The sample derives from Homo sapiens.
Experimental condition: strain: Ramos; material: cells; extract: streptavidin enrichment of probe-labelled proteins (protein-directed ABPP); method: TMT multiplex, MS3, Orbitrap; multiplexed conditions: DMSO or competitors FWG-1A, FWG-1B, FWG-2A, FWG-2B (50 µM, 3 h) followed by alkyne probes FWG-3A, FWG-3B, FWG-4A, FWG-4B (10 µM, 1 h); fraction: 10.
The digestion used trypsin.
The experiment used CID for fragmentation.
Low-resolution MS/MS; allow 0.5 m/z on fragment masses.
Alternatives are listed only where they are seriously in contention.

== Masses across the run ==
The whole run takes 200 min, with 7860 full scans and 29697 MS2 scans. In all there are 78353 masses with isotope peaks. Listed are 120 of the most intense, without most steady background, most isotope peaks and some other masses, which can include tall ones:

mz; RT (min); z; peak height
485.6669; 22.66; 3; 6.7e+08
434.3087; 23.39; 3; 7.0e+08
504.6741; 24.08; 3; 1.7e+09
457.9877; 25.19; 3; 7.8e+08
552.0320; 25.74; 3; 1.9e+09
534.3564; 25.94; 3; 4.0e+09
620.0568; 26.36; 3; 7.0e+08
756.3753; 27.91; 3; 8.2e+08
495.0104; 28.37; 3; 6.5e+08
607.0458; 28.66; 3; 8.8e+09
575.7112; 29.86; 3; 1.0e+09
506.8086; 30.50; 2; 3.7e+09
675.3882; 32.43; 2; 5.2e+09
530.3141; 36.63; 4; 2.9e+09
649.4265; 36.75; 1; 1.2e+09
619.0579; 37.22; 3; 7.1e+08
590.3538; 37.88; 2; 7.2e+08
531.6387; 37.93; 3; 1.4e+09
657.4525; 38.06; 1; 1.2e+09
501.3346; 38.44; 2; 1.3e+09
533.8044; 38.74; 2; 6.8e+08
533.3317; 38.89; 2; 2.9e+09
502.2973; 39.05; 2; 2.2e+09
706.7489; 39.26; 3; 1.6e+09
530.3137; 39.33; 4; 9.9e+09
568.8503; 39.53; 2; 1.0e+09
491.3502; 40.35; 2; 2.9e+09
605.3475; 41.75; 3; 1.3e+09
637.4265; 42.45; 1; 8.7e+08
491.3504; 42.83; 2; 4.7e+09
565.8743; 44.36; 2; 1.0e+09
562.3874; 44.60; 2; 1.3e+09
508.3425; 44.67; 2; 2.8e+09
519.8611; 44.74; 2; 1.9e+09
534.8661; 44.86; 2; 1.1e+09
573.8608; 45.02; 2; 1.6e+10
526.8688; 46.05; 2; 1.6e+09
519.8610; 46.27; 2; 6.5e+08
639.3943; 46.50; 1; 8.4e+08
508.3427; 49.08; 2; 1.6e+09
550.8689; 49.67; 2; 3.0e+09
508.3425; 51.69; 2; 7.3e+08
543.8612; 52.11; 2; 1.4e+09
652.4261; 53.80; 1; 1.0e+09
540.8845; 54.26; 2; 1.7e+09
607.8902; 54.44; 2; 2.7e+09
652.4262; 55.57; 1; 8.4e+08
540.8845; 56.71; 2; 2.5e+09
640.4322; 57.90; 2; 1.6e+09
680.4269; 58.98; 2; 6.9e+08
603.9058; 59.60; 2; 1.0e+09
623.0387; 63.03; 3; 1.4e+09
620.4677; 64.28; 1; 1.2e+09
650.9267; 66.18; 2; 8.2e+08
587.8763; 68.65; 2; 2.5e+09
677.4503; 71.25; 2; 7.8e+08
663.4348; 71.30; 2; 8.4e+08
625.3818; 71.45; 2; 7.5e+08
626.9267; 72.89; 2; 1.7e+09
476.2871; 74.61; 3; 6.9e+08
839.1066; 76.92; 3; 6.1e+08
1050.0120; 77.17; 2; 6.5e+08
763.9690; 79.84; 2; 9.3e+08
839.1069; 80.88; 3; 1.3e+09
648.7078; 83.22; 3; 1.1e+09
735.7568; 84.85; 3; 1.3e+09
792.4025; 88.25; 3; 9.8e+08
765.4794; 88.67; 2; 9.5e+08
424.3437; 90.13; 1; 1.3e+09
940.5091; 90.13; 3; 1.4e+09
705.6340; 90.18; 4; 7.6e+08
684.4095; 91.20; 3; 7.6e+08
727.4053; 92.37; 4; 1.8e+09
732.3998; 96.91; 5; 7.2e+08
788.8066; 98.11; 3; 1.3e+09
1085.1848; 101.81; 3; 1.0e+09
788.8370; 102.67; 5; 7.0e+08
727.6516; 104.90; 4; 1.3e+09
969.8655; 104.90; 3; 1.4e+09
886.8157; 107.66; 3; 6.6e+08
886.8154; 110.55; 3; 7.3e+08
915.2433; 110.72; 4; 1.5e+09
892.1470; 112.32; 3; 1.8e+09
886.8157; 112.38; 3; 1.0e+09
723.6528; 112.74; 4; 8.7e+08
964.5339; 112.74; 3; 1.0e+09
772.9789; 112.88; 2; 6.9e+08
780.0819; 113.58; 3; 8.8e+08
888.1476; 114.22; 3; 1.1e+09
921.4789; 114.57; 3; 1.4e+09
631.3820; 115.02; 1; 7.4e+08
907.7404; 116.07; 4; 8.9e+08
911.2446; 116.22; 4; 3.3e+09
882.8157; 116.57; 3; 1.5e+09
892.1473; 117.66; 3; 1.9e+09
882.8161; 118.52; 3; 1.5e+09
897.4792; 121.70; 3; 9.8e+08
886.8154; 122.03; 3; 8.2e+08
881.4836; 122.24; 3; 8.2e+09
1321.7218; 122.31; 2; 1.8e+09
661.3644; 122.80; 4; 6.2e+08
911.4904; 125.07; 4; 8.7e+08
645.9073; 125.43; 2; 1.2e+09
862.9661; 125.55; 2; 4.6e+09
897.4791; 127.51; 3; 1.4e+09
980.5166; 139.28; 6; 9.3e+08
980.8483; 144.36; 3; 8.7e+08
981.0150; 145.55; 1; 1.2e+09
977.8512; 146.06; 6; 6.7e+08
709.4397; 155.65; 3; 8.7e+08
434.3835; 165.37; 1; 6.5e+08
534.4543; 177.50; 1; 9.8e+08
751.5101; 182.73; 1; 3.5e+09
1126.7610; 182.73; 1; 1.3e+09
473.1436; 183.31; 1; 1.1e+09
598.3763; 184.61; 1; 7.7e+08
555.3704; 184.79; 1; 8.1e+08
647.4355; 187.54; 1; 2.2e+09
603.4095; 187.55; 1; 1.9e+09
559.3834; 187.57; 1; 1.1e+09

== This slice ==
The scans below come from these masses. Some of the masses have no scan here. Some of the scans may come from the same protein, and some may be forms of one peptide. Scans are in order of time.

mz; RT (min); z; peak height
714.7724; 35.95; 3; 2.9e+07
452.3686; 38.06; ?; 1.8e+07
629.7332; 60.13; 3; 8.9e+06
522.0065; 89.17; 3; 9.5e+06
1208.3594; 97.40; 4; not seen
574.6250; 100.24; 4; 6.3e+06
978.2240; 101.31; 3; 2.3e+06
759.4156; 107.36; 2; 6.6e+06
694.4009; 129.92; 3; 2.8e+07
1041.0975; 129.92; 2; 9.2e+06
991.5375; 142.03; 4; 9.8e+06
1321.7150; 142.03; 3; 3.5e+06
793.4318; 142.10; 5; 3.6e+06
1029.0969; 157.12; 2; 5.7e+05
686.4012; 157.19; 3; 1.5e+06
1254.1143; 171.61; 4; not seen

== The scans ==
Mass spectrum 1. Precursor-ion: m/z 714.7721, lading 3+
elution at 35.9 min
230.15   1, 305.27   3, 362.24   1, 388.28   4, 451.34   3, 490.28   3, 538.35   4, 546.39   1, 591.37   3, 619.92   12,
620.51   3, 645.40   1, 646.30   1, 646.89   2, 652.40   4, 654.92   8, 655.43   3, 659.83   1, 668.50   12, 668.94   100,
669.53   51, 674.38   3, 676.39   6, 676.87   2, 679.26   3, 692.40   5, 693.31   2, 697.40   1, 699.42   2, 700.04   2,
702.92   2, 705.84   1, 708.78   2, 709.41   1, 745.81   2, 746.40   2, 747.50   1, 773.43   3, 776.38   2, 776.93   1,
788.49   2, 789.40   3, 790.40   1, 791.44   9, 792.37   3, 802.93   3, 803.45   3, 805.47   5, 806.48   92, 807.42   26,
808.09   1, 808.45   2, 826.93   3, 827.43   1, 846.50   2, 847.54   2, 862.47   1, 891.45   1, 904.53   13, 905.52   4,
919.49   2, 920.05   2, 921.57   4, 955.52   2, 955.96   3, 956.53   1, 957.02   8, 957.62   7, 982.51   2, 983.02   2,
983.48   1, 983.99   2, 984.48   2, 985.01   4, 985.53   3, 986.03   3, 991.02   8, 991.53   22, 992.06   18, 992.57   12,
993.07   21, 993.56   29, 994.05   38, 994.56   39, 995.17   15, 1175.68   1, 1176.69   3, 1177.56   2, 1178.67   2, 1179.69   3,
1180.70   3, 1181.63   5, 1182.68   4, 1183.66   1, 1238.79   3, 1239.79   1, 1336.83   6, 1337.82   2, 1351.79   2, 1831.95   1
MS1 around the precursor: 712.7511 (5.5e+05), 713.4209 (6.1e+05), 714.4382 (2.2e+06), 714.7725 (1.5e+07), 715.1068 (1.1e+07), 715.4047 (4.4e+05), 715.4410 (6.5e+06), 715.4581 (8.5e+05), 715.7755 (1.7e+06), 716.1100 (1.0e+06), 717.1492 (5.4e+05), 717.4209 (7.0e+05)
Peak annotations:
y(1) +K[TMTpro] 451.34
y(2) +S 538.35
y(3) +N 652.40
y(5) +PG 806.48
y(6) +K[TMTpro] 1238.79
y(6)++ 619.92
y(7)++ +L 676.39
y(10)++ +TTV 826.93
b(1) +[TMTpro]-G 362.24
b(3) +GA 490.28
b(4) +T 591.37
b(6) +TV 791.44
b(7) +L 904.53
b(8) +K[TMTpro] 1336.83
b(8)++ 668.94
b(11)++ +PGN 802.93
b(12)++ +S 846.50
y(5)-H2O 788.49
y(5)-NH3 789.40
b(5)-H2O 674.38
b(6)-H2O 773.43
y(5)-NH3 M+1 790.40
b(6) M+1 792.37
y(5) M+1 807.42
b(7) M+1 905.52
y(6) M+1 1239.79
b(8) M+1 1337.82
ID: [TMTpro]-GGATTVLK[TMTpro]PGNSK[TMTpro], 0.99
Source protein: ETS-related transcription factor Elf-1 (ELF1, P32519)

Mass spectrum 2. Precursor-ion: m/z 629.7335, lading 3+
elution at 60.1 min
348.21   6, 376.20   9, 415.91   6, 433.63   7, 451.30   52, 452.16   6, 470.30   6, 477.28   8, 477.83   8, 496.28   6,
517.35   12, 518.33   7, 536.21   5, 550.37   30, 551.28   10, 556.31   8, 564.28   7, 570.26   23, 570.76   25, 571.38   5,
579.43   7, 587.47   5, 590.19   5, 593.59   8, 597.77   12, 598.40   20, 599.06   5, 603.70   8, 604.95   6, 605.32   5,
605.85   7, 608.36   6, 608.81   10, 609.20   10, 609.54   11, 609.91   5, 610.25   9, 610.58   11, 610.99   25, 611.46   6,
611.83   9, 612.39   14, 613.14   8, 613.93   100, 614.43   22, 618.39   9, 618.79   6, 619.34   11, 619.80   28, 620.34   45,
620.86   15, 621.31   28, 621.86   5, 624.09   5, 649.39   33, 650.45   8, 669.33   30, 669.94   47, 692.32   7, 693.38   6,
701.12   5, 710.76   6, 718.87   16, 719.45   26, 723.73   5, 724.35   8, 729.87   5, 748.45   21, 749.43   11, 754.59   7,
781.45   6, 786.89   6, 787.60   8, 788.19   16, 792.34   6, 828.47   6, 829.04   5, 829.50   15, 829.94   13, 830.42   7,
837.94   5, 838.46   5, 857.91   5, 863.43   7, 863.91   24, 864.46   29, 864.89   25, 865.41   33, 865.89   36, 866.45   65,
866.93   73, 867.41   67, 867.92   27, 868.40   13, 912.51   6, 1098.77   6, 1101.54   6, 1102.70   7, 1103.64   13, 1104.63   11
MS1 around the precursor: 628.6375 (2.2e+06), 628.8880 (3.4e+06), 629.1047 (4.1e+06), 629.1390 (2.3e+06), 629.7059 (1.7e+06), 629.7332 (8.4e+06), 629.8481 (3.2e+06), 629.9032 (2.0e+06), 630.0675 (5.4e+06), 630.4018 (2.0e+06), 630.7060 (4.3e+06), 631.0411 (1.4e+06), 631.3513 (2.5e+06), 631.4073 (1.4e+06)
Peak annotations:
y(1) +K[TMTpro] 451.30
y(2) +V 550.37
y(3) +V 649.39
y(4) +V 748.45
b(2) +[TMTpro]-K[TMTpro]E 866.45
b(3)++ +S 477.28
b(4)++ +W 570.76
b(5)++ +V 620.34
b(6)++ +V 669.33
b(7)++ +V 718.87
b(5)-H2O++ 610.99
y(1) M+1 452.16
y(2) M+1 551.28
y(3) M+1 650.45
y(4) M+1 749.43
ID: [TMTpro]-K[TMTpro]ESWVVVK[TMTpro], 0.99
Source protein: RUS family member 1 (RUSF1, Q96GQ5)

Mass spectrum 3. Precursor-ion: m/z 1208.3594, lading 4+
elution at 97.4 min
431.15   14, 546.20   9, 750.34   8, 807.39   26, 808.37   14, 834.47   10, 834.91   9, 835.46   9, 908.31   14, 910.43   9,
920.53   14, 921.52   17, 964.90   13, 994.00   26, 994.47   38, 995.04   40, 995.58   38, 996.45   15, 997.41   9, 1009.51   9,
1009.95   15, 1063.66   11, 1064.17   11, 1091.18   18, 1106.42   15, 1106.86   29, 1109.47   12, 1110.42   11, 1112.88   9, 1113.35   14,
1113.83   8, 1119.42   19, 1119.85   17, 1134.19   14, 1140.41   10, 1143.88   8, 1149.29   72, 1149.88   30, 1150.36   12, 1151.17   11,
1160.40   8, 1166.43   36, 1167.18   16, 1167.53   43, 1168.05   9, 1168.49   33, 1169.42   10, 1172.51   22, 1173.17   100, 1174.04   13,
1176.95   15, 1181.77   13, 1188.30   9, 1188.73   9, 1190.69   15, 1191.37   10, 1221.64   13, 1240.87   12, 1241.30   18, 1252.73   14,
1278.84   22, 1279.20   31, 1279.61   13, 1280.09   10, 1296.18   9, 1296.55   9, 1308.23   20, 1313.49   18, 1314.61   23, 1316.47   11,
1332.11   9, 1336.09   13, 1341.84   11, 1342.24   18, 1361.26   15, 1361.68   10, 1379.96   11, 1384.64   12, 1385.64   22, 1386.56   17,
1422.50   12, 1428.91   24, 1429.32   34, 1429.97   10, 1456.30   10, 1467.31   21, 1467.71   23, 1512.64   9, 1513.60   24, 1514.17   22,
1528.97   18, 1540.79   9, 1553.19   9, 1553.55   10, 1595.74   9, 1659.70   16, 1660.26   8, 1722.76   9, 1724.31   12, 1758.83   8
Peak annotations:
y(4) 431.15
y(5) +D 546.20
y(7) +GF 750.34
y(8) +G 807.39
y(9) +T 908.31
y(11) +NS 1109.47
y(12) +G 1166.43
y(13) +F 1313.49
y(14) +A 1384.64
y(15) +Q 1512.64
y(21)++ 1119.42
b(8)++ 834.47
b(10)++ +TA 920.53
b(11)++ +F 994.47
y(13)-NH3 1296.55
y(8) M+1 808.37
ID: [TMTpro]-TK[TMTpro]K[TMTpro]PGAGDTAFPGTGGFSATFDYQQAFGNSTGGFDGQAR at M+3, 0.75; or [TMTpro]-TK[TMTpro]K[TMTpro]PGAGDTAFPGTGGFSATFDYQQAFGN[Deamidated]STGGFDGQAR at M+2, 0.15
Source protein: RNA-binding protein 14 (RBM14, Q96PK6)

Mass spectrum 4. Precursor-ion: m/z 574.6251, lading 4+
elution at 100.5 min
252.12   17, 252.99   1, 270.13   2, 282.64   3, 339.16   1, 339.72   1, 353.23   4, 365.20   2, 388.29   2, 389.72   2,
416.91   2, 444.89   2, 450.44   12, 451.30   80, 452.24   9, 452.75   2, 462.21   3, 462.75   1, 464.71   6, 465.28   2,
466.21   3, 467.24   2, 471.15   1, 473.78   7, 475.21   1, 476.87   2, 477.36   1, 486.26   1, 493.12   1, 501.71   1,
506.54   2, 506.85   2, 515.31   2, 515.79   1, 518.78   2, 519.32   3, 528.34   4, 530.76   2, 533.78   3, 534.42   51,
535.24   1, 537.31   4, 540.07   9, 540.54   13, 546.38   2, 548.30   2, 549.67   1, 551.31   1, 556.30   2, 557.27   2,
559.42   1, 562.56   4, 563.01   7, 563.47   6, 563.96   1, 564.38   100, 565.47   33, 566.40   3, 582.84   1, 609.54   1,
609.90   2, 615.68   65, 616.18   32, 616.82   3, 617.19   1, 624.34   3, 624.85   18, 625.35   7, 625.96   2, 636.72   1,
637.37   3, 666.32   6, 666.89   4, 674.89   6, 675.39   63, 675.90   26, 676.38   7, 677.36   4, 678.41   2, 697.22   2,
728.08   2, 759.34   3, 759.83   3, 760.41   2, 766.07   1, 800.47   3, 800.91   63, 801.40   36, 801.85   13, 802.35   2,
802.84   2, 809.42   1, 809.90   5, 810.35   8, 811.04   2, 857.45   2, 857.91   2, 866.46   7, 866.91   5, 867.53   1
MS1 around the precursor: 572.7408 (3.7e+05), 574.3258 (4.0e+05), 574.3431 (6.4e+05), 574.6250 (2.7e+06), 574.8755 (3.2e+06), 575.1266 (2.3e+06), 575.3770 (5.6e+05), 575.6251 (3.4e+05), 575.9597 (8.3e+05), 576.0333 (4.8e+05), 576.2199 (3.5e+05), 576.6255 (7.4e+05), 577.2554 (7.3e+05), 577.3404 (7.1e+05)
Peak annotations:
y(1) +K[TMTpro] 451.30
y(2) +L 564.38
b(6)++ 624.85
b(7)++ +T 675.39
b(10)++ +PAT 810.35
y(1) M+1 452.24
y(2) M+1 565.47
ID: [TMTpro]-AK[TMTpro]DLIVTPATILK[TMTpro], 0.98
Source protein: Branched-chain-amino-acid aminotransferase, cytosolic (BCAT1, P54687)

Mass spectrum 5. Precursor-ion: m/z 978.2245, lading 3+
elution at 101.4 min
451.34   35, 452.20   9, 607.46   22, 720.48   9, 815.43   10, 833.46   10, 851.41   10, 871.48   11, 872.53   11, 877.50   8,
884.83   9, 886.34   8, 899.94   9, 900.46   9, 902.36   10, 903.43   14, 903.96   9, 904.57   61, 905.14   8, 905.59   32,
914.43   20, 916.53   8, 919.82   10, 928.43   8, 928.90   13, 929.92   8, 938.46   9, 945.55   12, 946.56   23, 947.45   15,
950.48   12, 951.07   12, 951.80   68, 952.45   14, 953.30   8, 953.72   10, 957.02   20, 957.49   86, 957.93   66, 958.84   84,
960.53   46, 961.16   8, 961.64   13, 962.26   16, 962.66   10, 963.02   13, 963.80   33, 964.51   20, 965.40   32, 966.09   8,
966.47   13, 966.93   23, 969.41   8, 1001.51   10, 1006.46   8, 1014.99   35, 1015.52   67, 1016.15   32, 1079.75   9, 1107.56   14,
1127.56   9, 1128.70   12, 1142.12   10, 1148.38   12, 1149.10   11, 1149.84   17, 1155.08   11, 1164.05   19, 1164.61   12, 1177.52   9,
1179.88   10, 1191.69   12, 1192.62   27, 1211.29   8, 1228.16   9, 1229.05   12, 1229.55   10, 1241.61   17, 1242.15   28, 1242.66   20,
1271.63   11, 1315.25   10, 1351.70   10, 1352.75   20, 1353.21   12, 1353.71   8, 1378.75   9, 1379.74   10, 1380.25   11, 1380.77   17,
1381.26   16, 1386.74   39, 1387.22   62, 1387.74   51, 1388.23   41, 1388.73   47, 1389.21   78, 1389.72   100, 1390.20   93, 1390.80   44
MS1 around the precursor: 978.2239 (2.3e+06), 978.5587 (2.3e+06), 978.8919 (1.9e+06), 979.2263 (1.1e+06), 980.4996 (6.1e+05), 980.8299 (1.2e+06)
Peak annotations:
y(1) +K[TMTpro] 451.34
y(3) +GV 607.46
y(4) +L 720.48
y(6) +PS 904.57
y(9) +GTE 1191.69
y(15)++ 960.53
y(19)++ 1177.52
b(6) 851.41
b(8) +YI 1127.56
b(10) +RP 1380.77
b(13)++ +TFI 871.48
b(14)++ +G 899.94
b(15)++ +T 950.48
b(16)++ +E 1015.52
b(21)++ 1241.61
b(6)-H2O 833.46
y(1) M+1 452.20
ID: [TMTpro]-STSASLYIRPTFIGTEPSLGVK[TMTpro], 0.99
Source protein: Branched-chain-amino-acid aminotransferase, cytosolic (BCAT1, P54687)

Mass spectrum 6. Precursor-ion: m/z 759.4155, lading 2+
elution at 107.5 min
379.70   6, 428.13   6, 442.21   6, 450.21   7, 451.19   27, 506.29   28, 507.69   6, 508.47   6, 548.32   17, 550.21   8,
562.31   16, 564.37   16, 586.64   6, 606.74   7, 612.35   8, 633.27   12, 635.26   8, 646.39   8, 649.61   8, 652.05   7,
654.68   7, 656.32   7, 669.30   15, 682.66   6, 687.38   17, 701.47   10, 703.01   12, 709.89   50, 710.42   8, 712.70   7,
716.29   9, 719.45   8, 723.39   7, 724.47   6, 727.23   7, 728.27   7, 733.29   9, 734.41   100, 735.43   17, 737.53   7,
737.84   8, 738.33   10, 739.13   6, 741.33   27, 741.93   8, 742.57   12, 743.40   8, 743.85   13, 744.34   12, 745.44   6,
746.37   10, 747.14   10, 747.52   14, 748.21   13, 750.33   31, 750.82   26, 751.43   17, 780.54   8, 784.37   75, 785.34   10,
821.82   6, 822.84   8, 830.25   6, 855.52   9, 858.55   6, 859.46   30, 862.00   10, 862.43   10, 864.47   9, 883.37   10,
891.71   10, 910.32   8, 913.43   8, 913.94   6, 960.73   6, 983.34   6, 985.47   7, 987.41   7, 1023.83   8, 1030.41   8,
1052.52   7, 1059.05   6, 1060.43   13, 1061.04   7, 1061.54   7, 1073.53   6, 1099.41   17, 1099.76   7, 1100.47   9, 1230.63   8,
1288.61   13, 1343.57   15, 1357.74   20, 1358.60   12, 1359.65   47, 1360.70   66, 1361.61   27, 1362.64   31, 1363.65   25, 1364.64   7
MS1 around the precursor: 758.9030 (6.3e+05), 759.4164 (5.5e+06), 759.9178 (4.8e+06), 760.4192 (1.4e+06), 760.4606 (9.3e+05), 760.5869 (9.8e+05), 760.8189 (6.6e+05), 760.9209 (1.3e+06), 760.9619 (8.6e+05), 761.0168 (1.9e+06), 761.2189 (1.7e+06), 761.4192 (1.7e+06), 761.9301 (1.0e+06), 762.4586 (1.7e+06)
Peak annotations:
y(5) 635.26
y(6) +V 734.41
y(9)++ +SYD 550.21
b(2) +[TMTpro]-NS 506.29
b(3) +Y 669.30
b(4) +D 784.37
b(5) +V 883.37
b(6) +F 1030.41
b(8) +SL 1230.63
b(9) +L 1343.57
y(9) or b(7)-H2O 1099.41
precursor-H2O++ 750.33
y(6) M+1 735.43
b(4) M+1 785.34
ID: [TMTpro]-NSYDVFSLLR, 0.99
Source protein: UV radiation resistance-associated gene protein (UVRAG, Q9P2Y5)

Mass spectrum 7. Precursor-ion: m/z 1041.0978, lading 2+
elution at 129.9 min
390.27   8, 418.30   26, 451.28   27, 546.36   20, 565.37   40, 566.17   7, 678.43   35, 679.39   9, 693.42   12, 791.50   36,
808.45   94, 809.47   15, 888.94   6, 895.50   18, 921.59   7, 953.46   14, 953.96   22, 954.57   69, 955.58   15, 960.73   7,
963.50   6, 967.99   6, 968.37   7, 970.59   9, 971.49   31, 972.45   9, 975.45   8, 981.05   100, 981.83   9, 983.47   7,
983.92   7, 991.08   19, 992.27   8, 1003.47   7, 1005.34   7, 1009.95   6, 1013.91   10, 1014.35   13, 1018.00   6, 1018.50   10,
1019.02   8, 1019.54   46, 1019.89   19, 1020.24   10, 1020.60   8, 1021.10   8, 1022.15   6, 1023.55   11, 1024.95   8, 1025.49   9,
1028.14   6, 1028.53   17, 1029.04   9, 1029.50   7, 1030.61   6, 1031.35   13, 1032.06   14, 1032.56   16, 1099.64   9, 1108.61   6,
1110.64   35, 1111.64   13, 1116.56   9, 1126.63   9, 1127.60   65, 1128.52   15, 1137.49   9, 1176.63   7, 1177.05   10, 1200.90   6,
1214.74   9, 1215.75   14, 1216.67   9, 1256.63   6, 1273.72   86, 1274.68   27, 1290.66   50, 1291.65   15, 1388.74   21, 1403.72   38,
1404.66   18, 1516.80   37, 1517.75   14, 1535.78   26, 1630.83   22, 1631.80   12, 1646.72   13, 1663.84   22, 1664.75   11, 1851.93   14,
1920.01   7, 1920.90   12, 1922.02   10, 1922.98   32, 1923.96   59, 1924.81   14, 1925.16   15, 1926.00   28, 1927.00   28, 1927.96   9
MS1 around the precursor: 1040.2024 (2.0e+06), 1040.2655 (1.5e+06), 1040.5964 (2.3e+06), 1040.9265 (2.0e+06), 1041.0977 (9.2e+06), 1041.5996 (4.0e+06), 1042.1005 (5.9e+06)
Peak annotations:
y(1) +K[TMTpro] 451.28
y(2) +N 565.37
y(3) +L 678.43
y(4) +L 791.50
y(5) +Y 954.57
y(7) +GV 1110.64
y(8) +Y 1273.72
y(9) +D 1388.74
y(10) +F 1535.78
y(11) +Q 1663.84
b(1) +[TMTpro]-L 418.30
b(2) +Q 546.36
b(3) +F 693.42
b(4) +D 808.45
b(5) +Y 971.49
b(6) +G 1028.53
b(7) +V 1127.60
b(8) +Y 1290.66
b(9) +L 1403.72
b(10) +L 1516.80
b(11) +N 1630.83
y(8)-NH3 1256.63
b(5)-H2O 953.46
a(1) 390.27
precursor-H2O++ 1032.06
y(2) M+1 566.17
y(3) M+1 679.39
b(4) M+1 809.47
y(5) M+1 955.58
b(5) M+1 972.45
y(7) M+1 1111.64
b(7) M+1 1128.52
y(8) M+1 1274.68
b(8) M+1 1291.65
b(9) M+1 1404.66
b(10) M+1 1517.75
b(11) M+1 1631.80
y(11) M+1 1664.75
ID: [TMTpro]-LQFDYGVYLLNK[TMTpro], 0.99
Source protein: UV radiation resistance-associated gene protein (UVRAG, Q9P2Y5)

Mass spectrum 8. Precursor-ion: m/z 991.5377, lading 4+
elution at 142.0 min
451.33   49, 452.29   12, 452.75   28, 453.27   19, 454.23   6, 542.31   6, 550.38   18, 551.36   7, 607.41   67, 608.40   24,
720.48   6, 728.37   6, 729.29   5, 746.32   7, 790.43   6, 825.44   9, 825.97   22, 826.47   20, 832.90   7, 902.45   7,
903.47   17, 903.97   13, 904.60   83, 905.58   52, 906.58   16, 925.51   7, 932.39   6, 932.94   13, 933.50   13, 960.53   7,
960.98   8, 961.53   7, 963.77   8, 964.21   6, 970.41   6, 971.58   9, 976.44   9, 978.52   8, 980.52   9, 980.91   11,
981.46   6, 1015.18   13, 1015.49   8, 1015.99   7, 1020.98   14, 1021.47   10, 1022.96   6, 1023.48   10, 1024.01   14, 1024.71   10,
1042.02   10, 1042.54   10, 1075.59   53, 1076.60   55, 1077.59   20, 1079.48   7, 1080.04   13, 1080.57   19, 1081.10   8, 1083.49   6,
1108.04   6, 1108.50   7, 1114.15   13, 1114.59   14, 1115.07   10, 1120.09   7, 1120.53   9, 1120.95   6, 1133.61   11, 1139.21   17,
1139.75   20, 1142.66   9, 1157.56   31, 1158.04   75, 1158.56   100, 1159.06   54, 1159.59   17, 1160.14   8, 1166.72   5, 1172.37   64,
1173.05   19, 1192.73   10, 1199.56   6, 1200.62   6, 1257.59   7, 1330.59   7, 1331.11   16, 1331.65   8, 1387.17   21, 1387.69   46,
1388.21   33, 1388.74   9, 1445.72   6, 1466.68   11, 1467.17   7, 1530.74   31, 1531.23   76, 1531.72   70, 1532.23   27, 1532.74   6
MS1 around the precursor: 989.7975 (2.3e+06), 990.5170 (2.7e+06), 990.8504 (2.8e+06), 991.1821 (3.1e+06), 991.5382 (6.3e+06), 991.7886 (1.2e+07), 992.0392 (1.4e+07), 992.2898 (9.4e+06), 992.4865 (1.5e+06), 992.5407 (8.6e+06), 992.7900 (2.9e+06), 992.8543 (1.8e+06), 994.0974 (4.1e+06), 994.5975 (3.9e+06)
Relative to scan 5, the neutral mass is about 1030.47 Da heavier. The peaks in common include that scan's y(1), y(3), y(4) and y(6). Moved by the same mass, divided by the ion's charge: scan 5's b(16)++ to 1530.74 (b(24)++ here).
Peak annotations:
y(1) +K[TMTpro] 451.33
y(2) +V 550.38
y(3) +G 607.41
y(4) +L 720.48
y(6) +PS 904.60
y(6)++ 452.75
y(13)++ 825.44
y(16)++ +YIR 1042.02
b(4) 790.43
b(5) +W 976.44
b(6) +V 1075.59
b(15)++ 1023.48
b(16)++ +I 1080.04
b(17)++ +R 1158.04
b(24)++ 1530.74
y(1) M+1 452.29
y(2) M+1 551.36
y(3) M+1 608.40
y(6) M+1 905.58
ID: [TMTpro]-LDQEWVPYSTSASLYIRPTFIGTEPSLGVK[TMTpro], 0.99
Source protein: Branched-chain-amino-acid aminotransferase, cytosolic (BCAT1, P54687)

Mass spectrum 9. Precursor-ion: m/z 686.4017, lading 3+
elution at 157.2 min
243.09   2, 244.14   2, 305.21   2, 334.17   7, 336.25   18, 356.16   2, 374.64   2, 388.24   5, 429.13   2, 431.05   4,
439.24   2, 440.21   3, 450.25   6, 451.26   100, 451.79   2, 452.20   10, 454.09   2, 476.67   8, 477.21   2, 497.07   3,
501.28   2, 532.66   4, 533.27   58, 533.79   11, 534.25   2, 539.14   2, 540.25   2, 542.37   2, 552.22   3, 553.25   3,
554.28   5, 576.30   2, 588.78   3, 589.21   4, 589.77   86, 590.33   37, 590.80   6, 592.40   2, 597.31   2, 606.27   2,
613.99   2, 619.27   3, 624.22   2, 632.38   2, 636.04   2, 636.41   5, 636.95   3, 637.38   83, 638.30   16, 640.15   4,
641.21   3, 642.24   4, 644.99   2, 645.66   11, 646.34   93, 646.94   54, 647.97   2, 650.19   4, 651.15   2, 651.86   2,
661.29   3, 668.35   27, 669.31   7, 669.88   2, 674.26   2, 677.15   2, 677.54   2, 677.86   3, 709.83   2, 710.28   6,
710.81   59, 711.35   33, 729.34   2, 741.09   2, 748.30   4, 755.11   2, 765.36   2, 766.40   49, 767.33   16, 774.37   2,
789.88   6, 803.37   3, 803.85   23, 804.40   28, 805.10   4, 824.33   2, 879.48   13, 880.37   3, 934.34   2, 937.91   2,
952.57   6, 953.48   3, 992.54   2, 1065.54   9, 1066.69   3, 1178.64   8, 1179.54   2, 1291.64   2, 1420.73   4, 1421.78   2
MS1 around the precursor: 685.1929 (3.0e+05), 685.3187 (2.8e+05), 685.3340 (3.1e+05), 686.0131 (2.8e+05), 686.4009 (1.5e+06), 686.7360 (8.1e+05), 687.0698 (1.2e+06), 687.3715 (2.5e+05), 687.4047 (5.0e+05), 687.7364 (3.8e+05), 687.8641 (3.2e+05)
Peak annotations:
y(1) +K[TMTpro] 451.26
y(2) +W 637.38
y(3) +E 766.40
y(4) +I 879.48
y(4)++ 440.21
y(5) +L 992.54
b(3) +[TMTpro]-ENI 661.29
b(4) +Y 824.33
b(5) +Q 952.57
b(5)++ 476.67
b(6) +L 1065.54
b(6)++ 533.27
b(7) +L 1178.64
b(7)++ 589.77
b(8)++ +I 646.34
b(9) +E 1420.73
b(9)++ 710.81
b(10)++ +W 804.40
y(3)-H2O 748.30
y(2) M+1 638.30
y(3) M+1 767.33
y(4) M+1 880.37
b(5) M+1 953.48
b(6) M+1 1066.69
b(7) M+1 1179.54
b(9) M+1 1421.78
ID: [TMTpro]-ENIYQLLIEWK[TMTpro], 0.98
Source protein: UV radiation resistance-associated gene protein (UVRAG, Q9P2Y5)

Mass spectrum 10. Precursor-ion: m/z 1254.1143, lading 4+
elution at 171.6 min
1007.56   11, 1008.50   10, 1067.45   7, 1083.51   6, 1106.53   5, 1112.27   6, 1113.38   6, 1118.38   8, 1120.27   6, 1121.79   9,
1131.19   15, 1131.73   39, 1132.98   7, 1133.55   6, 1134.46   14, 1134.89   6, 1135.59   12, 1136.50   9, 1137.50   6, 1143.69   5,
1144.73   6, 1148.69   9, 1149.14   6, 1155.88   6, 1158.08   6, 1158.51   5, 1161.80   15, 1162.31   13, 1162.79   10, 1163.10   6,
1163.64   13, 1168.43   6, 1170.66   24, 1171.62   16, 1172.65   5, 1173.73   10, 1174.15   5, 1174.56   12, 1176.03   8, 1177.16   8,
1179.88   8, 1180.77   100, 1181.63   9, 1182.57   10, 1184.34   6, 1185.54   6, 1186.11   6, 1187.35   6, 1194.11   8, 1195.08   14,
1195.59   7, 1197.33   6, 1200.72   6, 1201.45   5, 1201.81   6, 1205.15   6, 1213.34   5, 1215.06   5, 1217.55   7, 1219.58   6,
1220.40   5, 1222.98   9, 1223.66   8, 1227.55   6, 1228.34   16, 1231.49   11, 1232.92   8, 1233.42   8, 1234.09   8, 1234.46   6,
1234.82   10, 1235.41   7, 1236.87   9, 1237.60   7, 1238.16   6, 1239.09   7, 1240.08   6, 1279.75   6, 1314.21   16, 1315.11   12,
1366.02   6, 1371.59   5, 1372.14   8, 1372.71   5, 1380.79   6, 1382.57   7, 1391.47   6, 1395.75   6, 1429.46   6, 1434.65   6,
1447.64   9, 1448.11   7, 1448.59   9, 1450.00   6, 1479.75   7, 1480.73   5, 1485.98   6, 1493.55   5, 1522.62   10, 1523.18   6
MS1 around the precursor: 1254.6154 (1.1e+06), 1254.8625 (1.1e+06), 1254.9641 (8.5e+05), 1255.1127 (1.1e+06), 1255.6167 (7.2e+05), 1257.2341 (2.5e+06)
Peak annotations: none made
ID: no confident match

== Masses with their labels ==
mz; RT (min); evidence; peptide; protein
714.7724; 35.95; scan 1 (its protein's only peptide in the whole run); [TMTpro]-GGATTVLK[TMTpro]PGNSK[TMTpro]; ELF1 (rests on one peptide)
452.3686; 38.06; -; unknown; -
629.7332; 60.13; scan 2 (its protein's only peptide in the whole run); [TMTpro]-K[TMTpro]ESWVVVK[TMTpro]; RUSF1 (rests on one peptide)
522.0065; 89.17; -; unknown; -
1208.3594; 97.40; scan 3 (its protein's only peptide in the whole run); [TMTpro]-TK[TMTpro]K[TMTpro]PGAGDTAFPGTGGFSATFDYQQAFGNSTGGFDGQAR at M+3 (uncertain); RBM14 (rests on one peptide)
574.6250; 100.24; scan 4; [TMTpro]-AK[TMTpro]DLIVTPATILK[TMTpro]; BCAT1
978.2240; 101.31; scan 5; [TMTpro]-STSASLYIRPTFIGTEPSLGVK[TMTpro]; BCAT1
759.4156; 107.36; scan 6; [TMTpro]-NSYDVFSLLR; UVRAG
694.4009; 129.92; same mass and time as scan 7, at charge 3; [TMTpro]-LQFDYGVYLLNK[TMTpro]; UVRAG
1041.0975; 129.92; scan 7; [TMTpro]-LQFDYGVYLLNK[TMTpro]; UVRAG
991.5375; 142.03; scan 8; [TMTpro]-LDQEWVPYSTSASLYIRPTFIGTEPSLGVK[TMTpro]; BCAT1
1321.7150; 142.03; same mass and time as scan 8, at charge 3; [TMTpro]-LDQEWVPYSTSASLYIRPTFIGTEPSLGVK[TMTpro]; BCAT1
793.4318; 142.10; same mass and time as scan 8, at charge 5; [TMTpro]-LDQEWVPYSTSASLYIRPTFIGTEPSLGVK[TMTpro]; BCAT1
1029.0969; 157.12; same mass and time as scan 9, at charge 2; [TMTpro]-ENIYQLLIEWK[TMTpro]; UVRAG
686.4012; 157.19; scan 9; [TMTpro]-ENIYQLLIEWK[TMTpro]; UVRAG
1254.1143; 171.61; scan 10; unknown; -

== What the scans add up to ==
- Scans 4, 5 and 8: 3 peptides of Branched-chain-amino-acid aminotransferase, cytosolic (BCAT1, P54687). These scans cover residues 27-39 and 147-176 of its 386 residues.
- Scans 6, 7 and 9: 3 peptides of UV radiation resistance-associated gene protein (UVRAG, Q9P2Y5). These scans cover residues 122-132, 189-198 and 420-431 of its 699 residues.